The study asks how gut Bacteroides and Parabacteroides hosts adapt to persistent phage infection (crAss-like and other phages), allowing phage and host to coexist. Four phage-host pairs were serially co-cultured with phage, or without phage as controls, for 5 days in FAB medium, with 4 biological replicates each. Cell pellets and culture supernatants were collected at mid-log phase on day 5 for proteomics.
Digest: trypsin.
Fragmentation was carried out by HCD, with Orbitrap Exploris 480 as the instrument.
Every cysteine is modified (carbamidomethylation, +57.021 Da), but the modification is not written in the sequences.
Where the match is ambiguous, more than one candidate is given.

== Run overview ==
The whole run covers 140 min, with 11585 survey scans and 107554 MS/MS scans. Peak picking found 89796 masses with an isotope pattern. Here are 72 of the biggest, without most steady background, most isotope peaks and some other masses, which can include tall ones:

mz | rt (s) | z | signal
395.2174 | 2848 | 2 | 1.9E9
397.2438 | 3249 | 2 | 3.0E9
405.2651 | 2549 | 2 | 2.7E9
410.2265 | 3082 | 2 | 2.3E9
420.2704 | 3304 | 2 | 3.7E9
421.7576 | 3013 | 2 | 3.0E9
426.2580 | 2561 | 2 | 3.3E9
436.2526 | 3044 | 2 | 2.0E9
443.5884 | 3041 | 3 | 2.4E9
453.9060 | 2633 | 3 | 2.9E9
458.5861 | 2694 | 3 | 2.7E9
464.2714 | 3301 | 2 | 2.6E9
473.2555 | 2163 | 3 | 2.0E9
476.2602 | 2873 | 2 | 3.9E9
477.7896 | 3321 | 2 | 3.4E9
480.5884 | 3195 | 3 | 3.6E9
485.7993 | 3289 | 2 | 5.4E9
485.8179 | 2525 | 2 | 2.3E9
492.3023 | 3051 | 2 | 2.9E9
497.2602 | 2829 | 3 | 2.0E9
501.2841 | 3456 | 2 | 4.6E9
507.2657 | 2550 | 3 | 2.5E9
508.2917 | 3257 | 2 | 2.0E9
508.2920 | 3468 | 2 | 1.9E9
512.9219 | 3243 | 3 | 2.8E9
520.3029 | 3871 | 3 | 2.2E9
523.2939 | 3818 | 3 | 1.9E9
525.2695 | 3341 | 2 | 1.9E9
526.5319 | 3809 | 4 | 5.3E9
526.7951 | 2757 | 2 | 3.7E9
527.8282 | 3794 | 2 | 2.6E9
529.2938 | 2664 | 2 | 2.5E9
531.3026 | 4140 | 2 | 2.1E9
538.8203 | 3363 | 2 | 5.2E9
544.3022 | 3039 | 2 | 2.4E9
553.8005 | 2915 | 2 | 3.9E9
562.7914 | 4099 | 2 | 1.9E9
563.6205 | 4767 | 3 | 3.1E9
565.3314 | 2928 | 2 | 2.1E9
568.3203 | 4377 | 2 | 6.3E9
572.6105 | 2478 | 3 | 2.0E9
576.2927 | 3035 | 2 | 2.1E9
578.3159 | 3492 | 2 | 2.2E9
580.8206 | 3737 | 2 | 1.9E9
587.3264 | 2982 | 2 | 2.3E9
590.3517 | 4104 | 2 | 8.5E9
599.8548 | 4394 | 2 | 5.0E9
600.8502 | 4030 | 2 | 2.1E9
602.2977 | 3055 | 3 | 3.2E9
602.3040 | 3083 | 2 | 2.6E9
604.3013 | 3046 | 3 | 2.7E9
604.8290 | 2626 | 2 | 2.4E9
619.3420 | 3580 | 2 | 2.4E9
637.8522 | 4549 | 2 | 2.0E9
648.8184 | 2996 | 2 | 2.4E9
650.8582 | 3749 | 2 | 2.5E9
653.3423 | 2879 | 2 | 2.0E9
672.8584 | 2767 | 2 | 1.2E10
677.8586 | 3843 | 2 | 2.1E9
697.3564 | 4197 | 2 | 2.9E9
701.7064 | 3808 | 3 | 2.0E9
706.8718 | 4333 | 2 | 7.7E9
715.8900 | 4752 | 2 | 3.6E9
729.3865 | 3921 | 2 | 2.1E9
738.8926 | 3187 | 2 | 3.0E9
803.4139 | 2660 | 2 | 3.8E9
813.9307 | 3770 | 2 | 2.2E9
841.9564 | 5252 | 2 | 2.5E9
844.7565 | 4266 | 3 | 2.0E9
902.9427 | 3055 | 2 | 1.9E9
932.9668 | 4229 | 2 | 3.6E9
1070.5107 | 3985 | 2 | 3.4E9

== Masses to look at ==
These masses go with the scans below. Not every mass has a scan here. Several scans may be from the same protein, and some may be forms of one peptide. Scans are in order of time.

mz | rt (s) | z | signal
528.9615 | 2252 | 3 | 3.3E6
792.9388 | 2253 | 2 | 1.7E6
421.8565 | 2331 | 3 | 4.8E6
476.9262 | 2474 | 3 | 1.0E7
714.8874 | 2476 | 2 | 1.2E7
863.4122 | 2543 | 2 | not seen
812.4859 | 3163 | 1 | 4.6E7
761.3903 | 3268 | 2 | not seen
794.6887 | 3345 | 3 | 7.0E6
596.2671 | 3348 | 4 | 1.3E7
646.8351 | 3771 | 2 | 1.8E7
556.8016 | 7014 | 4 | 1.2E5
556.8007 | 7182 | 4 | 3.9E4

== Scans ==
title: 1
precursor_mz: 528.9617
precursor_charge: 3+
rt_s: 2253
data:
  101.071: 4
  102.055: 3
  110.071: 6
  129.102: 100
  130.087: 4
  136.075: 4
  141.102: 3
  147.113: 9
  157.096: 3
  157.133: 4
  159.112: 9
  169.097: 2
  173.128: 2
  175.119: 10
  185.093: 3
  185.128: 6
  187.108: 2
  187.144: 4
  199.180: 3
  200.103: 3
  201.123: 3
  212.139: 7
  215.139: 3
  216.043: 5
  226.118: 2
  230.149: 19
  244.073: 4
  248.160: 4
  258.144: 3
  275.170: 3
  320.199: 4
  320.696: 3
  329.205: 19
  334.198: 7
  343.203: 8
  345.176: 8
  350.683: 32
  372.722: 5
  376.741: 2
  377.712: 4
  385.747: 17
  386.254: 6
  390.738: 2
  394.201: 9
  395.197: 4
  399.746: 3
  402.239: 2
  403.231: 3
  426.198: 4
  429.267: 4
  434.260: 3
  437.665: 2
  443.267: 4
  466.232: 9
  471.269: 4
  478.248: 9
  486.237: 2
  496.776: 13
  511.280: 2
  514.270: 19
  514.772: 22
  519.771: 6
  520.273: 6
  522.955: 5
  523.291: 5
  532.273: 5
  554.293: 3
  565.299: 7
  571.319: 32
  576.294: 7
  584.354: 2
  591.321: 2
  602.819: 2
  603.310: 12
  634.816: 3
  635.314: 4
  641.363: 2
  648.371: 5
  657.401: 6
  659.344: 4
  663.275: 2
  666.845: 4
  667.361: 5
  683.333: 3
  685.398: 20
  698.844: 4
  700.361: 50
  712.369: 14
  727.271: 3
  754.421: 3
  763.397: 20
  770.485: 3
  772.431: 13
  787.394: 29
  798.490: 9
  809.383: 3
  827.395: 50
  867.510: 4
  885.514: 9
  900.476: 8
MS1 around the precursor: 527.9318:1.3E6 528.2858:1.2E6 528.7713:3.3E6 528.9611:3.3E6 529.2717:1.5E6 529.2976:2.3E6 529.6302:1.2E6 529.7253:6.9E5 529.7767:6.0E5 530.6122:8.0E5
Fragment assignments:
| m/z | ion |
|---|---|
| 147.113 | y1 |
| 275.170 | y2 |
| 403.231 | y3 |
| 532.273 | y4 |
| 603.310 | y5 |
| 700.361 | y6 |
| 350.683 | y6++ |
| 787.394 | y7 |
| 394.201 | y7++ |
| 900.476 | y8 |
| 471.269 | b4 |
| 685.398 | b6 |
| 343.203 | b6++ |
| 798.490 | b7 |
| 399.746 | b7++ |
| 885.514 | b8 |
| 443.267 | b8++ |
| 129.102 | y1-H2O |
| 130.087 | y1-NH3 |
| 258.144 | y2-NH3 |
| 683.333 | y6-NH3 |
| 334.198 | b6-H2O++ |
| 390.738 | b7-H2O++ |
| 867.510 | b8-H2O |
| 434.260 | b8-H2O++ |
| 657.401 | a6 |
| 770.485 | a7 |
| 522.955 | parent-H2O+++ |
| 523.291 | parent-NH3+++ |
| 426.198 | internal PAEQ |
| 101.071 | immonium Q |
| 102.055 | immonium E |
First choice: RKGETLLSPAEQQK
P(correct): 99%
Protein: Uncharacterized protein (BILFYP9_00536, A0A6N2RAZ2, Bacteroides intestinalis)
Probably mixed in: TKDFVAM[Oxidation]TK, charge 2, m/z 528.77; its peaks: b2 230.149, y2 248.160, b3 345.176, y3 395.197, y4 466.232, y5 565.299, y6 712.369, b7 809.383, y7 827.395

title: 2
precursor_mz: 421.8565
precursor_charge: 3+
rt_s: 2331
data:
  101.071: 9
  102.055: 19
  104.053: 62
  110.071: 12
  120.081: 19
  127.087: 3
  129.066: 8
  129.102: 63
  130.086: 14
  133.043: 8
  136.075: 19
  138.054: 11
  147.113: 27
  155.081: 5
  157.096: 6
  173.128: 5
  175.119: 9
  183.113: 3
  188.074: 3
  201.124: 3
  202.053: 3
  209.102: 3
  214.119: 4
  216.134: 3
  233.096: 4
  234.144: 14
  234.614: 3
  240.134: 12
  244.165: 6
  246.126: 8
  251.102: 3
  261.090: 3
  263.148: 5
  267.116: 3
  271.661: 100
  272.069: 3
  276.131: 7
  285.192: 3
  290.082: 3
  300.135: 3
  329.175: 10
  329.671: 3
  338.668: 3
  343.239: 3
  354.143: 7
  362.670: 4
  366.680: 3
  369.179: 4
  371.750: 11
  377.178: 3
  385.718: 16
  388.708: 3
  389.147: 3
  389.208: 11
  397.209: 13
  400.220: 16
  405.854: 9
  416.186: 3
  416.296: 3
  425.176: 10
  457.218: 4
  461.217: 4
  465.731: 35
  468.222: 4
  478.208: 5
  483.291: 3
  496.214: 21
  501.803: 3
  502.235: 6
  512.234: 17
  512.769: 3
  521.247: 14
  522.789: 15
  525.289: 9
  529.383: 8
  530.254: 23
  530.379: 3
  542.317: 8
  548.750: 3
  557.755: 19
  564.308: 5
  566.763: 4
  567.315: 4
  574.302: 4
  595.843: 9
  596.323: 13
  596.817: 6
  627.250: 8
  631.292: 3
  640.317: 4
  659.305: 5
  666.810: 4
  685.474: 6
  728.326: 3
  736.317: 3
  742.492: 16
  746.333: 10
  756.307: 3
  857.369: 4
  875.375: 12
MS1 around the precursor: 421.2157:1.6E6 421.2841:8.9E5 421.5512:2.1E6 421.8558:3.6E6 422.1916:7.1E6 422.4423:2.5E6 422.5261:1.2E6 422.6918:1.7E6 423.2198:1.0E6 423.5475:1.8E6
Fragment assignments:
| m/z | ion |
|---|---|
| 147.113 | y1 |
| 234.144 | y2 |
| 397.209 | y3 |
| 512.234 | y4 |
| 659.305 | y5 |
| 746.333 | y6 |
| 875.375 | y7 |
| 502.235 | y8++ |
| 566.763 | y9++ |
| 261.090 | b2 |
| 129.102 | y1-H2O |
| 130.086 | y1-NH3 |
| 216.134 | y2-H2O |
| 728.326 | y6-H2O |
| 857.369 | y7-H2O |
| 557.755 | y9-H2O++ |
| 251.102 | b4-NH3++ |
| 425.176 | b7-H2O++ |
| 233.096 | a2 |
| 102.055 | immonium E |
| 104.053 | immonium M |
| 120.081 | immonium F |
| 136.075 | immonium Y |
First choice: MEKESFDYSK
P(correct): 99%
Protein: Uncharacterized protein (BILFYP9_00536, A0A6N2RAZ2, Bacteroides intestinalis)
Probably mixed in: VGGVILRK, charge 2, m/z 421.28; its peaks: b2 157.096, b3 214.119, y3 416.296, y4 529.383, y6 685.474, y7 742.492

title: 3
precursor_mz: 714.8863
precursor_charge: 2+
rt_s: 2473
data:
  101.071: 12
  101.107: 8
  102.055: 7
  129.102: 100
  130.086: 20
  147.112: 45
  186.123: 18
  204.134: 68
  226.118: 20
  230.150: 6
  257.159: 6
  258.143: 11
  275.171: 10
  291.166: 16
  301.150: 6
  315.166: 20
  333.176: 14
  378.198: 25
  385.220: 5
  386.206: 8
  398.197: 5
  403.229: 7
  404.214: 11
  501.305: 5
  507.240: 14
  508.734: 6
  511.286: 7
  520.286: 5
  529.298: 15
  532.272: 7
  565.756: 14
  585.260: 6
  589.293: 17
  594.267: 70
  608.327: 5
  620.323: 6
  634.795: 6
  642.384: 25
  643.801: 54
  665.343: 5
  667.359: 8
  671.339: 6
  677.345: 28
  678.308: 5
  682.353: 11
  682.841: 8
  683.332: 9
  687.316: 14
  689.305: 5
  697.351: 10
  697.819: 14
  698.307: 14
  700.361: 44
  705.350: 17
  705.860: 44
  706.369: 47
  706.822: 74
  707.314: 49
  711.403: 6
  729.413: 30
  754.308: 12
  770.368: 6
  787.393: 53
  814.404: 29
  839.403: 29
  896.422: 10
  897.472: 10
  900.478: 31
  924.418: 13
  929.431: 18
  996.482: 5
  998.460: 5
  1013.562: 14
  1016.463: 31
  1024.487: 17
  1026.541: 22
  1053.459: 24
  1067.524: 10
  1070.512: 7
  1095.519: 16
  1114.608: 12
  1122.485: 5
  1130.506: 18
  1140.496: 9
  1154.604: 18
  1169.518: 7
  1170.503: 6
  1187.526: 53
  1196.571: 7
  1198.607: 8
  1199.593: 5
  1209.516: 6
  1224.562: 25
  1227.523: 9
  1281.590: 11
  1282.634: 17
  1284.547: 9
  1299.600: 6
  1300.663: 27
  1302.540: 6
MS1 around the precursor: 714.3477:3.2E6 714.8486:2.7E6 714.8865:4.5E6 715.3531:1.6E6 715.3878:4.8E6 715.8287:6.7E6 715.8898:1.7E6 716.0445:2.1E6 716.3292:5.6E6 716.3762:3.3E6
Compared with scan 1, this peptide measures about 156.11 Da lighter. Shared peaks include scan 1's y1, y2, y3, y4, y6, y7 and y8. Moved by the same mass: that scan's b4 to 315.166 (b3 here), b6 to 529.298 (b5 here), b7 to 642.384 (b6 here), b8 to 729.413 (b7 here).
Fragment assignments:
| m/z | ion |
|---|---|
| 147.112 | y1 |
| 275.171 | y2 |
| 403.229 | y3 |
| 532.272 | y4 |
| 700.361 | y6 |
| 787.393 | y7 |
| 900.478 | y8 |
| 1013.562 | y9 |
| 1114.608 | y10 |
| 1300.663 | y12 |
| 186.123 | b2 |
| 315.166 | b3 |
| 529.298 | b5 |
| 642.384 | b6 |
| 729.413 | b7 |
| 1026.541 | b10 |
| 1154.604 | b11 |
| 129.102 | y1-H2O |
| 130.086 | y1-NH3 |
| 257.159 | y2-H2O |
| 258.143 | y2-NH3 |
| 385.220 | y3-H2O |
| 386.206 | y3-NH3 |
| 682.353 | y6-H2O |
| 683.332 | y6-NH3 |
| 770.368 | y7-NH3 |
| 511.286 | b5-H2O |
| 711.403 | b7-H2O |
| 101.107 | a1 |
| 501.305 | a5 |
| 706.369 | parent-NH3++ |
| 101.071 | immonium Q |
| 102.055 | immonium E |
First choice: KGETLLSPAEQQK
P(correct): 99%
Protein: Uncharacterized protein (BILFYP9_00536, A0A6N2RAZ2, Bacteroides intestinalis)

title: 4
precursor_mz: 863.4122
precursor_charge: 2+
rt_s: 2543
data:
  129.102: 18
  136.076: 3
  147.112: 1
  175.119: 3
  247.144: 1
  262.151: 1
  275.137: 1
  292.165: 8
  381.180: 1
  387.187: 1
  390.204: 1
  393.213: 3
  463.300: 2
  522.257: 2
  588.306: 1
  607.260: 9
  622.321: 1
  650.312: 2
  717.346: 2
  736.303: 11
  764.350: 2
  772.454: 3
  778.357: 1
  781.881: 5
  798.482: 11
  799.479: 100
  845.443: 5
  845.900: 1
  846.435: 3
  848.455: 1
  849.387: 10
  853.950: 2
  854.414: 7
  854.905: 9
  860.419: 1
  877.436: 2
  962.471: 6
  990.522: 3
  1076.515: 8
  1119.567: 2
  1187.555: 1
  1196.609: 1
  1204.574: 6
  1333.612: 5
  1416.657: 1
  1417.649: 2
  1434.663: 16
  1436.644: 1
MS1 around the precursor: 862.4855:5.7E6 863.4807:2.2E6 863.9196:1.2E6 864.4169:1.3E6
Fragment assignments:
| m/z | ion |
|---|---|
| 175.119 | y1 |
| 262.151 | y2 |
| 607.260 | y5 |
| 736.303 | y6 |
| 849.387 | y7 |
| 962.471 | y8 |
| 1076.515 | y9 |
| 1204.574 | y10 |
| 1333.612 | y11 |
| 1434.663 | y12 |
| 781.881 | y13++ |
| 292.165 | b2 |
| 393.213 | b3 |
| 522.257 | b4 |
| 650.312 | b5 |
| 764.350 | b6 |
| 877.436 | b7 |
| 990.522 | b8 |
| 1119.567 | b9 |
| 1187.555 | y10-NH3 |
| 1416.657 | y12-H2O |
| 275.137 | b2-NH3 |
| 860.419 | b7-NH3 |
| 622.321 | a5 |
| 854.414 | parent-H2O++ |
| 854.905 | parent-NH3++ |
| 136.076 | immonium Y |
| 1417.649 | y12-H2O 13C |
First choice: YKTEQNLIEGCQSR
P(correct): 99%
Protein: Cysteine desulfuration protein SufE (sufE, A0A6N2RJV9, Bacteroides intestinalis)

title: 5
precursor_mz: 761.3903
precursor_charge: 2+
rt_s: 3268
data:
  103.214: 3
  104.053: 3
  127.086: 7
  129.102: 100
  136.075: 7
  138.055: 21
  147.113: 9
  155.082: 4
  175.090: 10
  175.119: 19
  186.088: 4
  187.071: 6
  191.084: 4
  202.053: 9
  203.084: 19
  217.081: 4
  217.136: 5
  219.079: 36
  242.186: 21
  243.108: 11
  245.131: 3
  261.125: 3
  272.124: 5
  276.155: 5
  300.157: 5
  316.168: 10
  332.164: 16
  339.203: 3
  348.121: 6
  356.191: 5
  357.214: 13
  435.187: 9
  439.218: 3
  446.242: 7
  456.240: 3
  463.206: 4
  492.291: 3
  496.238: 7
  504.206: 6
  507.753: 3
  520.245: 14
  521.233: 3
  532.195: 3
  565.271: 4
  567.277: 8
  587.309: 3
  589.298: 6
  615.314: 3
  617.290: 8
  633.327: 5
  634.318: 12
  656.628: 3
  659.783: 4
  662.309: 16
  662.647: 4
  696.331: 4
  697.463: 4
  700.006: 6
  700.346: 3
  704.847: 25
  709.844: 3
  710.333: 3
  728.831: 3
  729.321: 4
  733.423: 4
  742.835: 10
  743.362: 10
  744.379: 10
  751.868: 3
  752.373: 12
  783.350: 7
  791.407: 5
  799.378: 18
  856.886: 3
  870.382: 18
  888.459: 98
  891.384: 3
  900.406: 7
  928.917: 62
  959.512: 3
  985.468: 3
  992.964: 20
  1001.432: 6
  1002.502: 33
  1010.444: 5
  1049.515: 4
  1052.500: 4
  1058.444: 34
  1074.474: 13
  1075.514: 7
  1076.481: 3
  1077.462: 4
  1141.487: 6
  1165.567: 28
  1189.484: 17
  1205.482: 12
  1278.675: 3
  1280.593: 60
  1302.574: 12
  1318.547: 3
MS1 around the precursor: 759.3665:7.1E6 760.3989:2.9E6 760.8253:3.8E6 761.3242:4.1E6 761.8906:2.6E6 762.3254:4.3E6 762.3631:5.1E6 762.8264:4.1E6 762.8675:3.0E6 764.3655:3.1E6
Fragment assignments:
| m/z | ion |
|---|---|
| 175.119 | y1 |
| 791.407 | y6 |
| 888.459 | y7 |
| 1002.502 | y8 |
| 1165.567 | y9 |
| 1280.593 | y10 |
| 704.847 | y11++ |
| 242.186 | b2 |
| 357.214 | b3 |
| 634.318 | b5 |
| 985.468 | y8-NH3 |
| 696.331 | y11-NH3++ |
| 339.203 | b3-H2O |
| 617.290 | b5-NH3 |
| 504.206 | internal YNPE |
| 521.233 | internal KDYN |
| 136.075 | immonium Y |
First choice: LKDYNPETCILR
P(correct): 99%
Protein: Flavin reductase family protein (DWX27_04755, A0AAQ0RTU7, Bacteroides intestinalis)
Probably mixed in: AM[Oxidation]IMGMSSEAGYEK, charge 2, m/z 760.82; its peaks: y1 147.113, b2 219.079, y2 276.155, b3 332.164, y3 439.218, b4 463.206, y4 496.238, y5 567.277, y7 783.350, y8 870.382, y10 1058.444, y11 1189.484, y12 1302.574

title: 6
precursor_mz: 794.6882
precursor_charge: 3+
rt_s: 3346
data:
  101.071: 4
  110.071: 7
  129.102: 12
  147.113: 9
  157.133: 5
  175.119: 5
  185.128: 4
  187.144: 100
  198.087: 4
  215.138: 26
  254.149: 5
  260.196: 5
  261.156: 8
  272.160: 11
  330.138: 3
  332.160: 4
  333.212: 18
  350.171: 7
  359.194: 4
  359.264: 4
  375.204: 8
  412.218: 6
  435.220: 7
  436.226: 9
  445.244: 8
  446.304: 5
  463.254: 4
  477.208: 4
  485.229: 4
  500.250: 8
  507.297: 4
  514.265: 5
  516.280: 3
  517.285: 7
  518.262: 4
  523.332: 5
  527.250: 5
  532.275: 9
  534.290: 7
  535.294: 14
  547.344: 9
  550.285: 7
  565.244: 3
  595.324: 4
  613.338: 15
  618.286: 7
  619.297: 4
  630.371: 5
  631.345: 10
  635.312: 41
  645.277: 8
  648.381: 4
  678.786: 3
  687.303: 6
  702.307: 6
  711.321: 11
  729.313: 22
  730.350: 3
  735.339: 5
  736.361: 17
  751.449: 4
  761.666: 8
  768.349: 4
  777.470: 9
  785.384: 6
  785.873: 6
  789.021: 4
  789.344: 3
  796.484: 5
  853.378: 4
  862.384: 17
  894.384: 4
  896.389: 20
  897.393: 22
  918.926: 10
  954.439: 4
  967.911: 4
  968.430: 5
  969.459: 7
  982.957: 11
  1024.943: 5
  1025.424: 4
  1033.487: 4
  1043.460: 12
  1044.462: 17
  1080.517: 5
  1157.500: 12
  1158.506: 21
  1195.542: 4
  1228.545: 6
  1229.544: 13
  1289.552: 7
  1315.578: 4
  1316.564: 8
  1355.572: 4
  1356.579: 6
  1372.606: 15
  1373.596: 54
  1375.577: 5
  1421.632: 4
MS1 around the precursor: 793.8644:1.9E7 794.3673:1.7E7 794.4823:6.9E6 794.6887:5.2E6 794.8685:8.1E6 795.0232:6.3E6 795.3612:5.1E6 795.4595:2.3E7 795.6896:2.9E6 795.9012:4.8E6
Fragment assignments:
| m/z | ion |
|---|---|
| 175.119 | y1 |
| 735.339 | y6 |
| 969.459 | y8 |
| 485.229 | y8++ |
| 565.244 | y9++ |
| 729.313 | y13++ |
| 894.384 | y16++ |
| 1024.943 | y18++ |
| 761.666 | y20+++ |
| 967.911 | b18++ |
| 618.286 | b12-H2O++ |
| 789.021 | parent-NH3+++ |
| 110.071 | immonium H |
First choice: VPHNFGLCAAADCPHADTCLR
P(correct): 90%
Protein: Uncharacterized protein (BILFYP9_00536, A0A6N2RAZ2, Bacteroides intestinalis)
Probably mixed in: TIGSANFCTPYNNK, charge 2, m/z 793.86; its peaks: y1 147.113, b2 215.138, y2 261.156, b3 272.160, b4 359.194, y5 635.312, y6 736.361, y7 896.389, y8 1043.460, y9 1157.500, y10 1228.545, y11 1315.578

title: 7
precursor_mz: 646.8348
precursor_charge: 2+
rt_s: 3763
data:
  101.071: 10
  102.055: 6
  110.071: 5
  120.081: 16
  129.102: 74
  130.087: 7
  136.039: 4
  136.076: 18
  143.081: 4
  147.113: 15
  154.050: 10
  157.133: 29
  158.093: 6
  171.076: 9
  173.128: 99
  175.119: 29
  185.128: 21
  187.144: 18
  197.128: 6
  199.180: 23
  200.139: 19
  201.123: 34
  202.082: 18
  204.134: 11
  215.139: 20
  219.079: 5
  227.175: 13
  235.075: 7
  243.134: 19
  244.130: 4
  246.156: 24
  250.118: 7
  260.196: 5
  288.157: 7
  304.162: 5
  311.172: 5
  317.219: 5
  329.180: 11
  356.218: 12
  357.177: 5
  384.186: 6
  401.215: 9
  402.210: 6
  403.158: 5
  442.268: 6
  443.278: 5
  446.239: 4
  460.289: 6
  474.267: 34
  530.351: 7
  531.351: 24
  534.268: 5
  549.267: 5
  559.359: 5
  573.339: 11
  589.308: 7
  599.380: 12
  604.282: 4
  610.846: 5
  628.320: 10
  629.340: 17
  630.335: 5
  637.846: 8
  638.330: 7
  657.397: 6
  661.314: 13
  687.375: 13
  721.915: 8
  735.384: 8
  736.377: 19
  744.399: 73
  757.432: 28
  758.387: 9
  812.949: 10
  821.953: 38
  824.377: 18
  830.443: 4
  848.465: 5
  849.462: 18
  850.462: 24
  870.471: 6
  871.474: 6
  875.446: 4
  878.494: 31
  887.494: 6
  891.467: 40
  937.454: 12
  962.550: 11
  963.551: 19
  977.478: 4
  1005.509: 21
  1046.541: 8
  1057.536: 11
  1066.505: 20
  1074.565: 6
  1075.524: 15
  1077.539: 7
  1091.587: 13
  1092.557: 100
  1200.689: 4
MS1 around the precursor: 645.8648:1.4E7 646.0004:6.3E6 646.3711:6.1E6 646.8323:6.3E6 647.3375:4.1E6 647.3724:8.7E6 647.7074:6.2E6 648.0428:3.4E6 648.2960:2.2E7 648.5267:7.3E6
Fragment assignments:
| m/z | ion |
|---|---|
| 175.119 | y1 |
| 304.162 | y2 |
| 474.267 | y4 |
| 573.339 | y5 |
| 687.375 | y6 |
| 744.399 | y7 |
| 891.467 | y8 |
| 446.239 | y8++ |
| 1005.509 | y9 |
| 1092.557 | y10 |
| 201.123 | b2 |
| 288.157 | b3 |
| 549.267 | b5 |
| 158.093 | y1-NH3 |
| 1075.524 | y10-NH3 |
| 384.186 | b4-H2O |
| 173.128 | a2 |
| 638.330 | parent-NH3++ |
| 102.055 | immonium E |
| 120.081 | immonium F |
First choice: SISNFGNVGLER
P(correct): 99%
Protein: tRNA 2'-O-methylase (BILFYP9_02760, A0A6N2VQK9, Bacteroides intestinalis)
Probably mixed in: AKEILFNIDAR, charge 2, m/z 645.36; its peaks: b2 200.139, y2 246.156, b3 329.180, b4 442.268, y6 735.384, y7 848.465

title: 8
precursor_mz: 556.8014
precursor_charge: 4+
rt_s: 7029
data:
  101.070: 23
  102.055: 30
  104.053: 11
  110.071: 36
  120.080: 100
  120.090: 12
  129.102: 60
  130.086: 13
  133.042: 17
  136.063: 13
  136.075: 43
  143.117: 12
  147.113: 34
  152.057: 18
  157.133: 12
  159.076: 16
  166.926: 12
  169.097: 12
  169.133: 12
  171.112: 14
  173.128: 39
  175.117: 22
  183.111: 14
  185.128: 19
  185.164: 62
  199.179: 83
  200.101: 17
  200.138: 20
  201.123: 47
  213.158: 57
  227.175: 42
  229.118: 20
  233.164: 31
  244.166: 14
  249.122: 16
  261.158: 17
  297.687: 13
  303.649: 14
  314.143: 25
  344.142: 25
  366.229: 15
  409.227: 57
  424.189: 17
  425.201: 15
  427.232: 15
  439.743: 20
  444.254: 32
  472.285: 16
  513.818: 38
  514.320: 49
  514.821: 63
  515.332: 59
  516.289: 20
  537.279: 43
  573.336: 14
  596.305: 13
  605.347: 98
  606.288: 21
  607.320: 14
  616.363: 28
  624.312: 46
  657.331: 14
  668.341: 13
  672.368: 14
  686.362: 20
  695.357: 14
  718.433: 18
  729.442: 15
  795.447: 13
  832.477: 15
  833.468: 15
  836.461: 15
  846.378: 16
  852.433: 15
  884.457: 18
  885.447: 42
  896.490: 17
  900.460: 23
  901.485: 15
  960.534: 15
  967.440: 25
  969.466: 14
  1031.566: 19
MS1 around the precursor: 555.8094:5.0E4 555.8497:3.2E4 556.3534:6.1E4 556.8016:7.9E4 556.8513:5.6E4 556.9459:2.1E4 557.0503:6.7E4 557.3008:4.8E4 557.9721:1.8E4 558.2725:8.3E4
Fragment assignments:
| m/z | ion |
|---|---|
| 175.117 | y1 |
| 409.227 | y3 |
| 605.347 | y5 |
| 718.433 | y6 |
| 832.477 | y7 |
| 960.534 | y8 |
| 1031.566 | y9 |
| 516.289 | y9++ |
| 424.189 | b5 |
| 537.279 | b6 |
| 624.312 | b7 |
| 852.433 | b9 |
| 967.440 | b10 |
| 606.288 | b7-H2O |
| 303.649 | b7-H2O++ |
| 314.143 | internal AQN |
| 344.142 | internal LDD |
| 101.070 | immonium Q |
| 110.071 | immonium H |
First choice: HTGAGLSLDDIIAQNLPVPHR
P(correct): 99%
Protein: tRNA 2'-O-methylase (BILFYP9_02760, A0A6N2VQK9, Bacteroides intestinalis)

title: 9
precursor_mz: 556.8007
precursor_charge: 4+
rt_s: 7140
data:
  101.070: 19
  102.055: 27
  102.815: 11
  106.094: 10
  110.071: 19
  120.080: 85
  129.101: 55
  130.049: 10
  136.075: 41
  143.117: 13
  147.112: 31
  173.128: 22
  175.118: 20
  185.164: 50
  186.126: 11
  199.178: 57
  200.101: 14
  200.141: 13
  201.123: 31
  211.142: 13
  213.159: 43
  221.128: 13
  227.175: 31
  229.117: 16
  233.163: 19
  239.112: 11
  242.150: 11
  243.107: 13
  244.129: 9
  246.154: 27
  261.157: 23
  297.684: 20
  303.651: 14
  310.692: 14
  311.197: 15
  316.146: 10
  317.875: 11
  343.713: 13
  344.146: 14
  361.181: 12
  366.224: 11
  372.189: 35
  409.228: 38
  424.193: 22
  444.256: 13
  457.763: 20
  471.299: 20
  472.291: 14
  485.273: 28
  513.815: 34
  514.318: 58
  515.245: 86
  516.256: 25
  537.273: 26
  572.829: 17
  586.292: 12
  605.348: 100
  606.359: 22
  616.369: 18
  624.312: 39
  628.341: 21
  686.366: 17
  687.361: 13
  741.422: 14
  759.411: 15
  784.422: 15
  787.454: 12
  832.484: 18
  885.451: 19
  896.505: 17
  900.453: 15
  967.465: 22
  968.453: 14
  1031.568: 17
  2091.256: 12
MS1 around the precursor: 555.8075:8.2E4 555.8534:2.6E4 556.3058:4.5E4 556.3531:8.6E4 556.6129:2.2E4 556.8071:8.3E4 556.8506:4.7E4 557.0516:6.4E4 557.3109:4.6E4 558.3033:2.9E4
Same precursor as scan 8, but 2 min later. The peaks in common include that scan's b5, b6, b7, y1, y3, y5 and y9.
Fragment assignments:
| m/z | ion |
|---|---|
| 175.118 | y1 |
| 409.228 | y3 |
| 605.348 | y5 |
| 1031.568 | y9 |
| 572.829 | y10++ |
| 239.112 | b2 |
| 424.193 | b5 |
| 537.273 | b6 |
| 624.312 | b7 |
| 303.651 | b7-H2O++ |
| 242.150 | internal AGL |
| 316.146 | internal SLD |
| 344.146 | internal LDD |
| 101.070 | immonium Q |
| 110.071 | immonium H |
First choice: HTGAGLSLDDIIAQNLPVPHR
P(correct): 99%
Protein: tRNA 2'-O-methylase (BILFYP9_02760, A0A6N2VQK9, Bacteroides intestinalis)

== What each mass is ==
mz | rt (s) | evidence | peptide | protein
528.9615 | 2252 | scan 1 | RKGETLLSPAEQQK | Uncharacterized protein (A0A6N2RAZ2)
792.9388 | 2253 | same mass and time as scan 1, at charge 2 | RKGETLLSPAEQQK | Uncharacterized protein (A0A6N2RAZ2)
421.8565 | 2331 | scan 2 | MEKESFDYSK | Uncharacterized protein (A0A6N2RAZ2)
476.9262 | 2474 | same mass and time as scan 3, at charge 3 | KGETLLSPAEQQK | Uncharacterized protein (A0A6N2RAZ2)
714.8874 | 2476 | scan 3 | KGETLLSPAEQQK | Uncharacterized protein (A0A6N2RAZ2)
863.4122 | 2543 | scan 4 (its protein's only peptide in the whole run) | YKTEQNLIEGCQSR | sufE (rests on one peptide)
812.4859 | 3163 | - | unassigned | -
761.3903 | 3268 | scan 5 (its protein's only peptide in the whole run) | LKDYNPETCILR | Flavin reductase family protein (A0AAQ0RTU7) (rests on one peptide)
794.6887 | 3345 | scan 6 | VPHNFGLCAAADCPHADTCLR | Uncharacterized protein (A0A6N2RAZ2)
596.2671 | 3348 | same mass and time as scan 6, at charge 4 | VPHNFGLCAAADCPHADTCLR | Uncharacterized protein (A0A6N2RAZ2)
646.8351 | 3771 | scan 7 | SISNFGNVGLER | tRNA 2'-O-methylase (A0A6N2VQK9)
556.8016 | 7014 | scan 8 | HTGAGLSLDDIIAQNLPVPHR | tRNA 2'-O-methylase (A0A6N2VQK9)
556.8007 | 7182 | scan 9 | HTGAGLSLDDIIAQNLPVPHR | tRNA 2'-O-methylase (A0A6N2VQK9)

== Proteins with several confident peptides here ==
- Scans 1, 2, 3 and 6: 4 peptides of Uncharacterized protein (BILFYP9_00536, A0A6N2RAZ2, Bacteroides intestinalis). These scans cover residues 1-31 and 107-120 of its 145 residues.
- Scans 7, 8 and 9: 2 peptides of tRNA 2'-O-methylase (BILFYP9_02760, A0A6N2VQK9, Bacteroides intestinalis). These scans cover residues 102-122 and 158-169 of its 178 residues.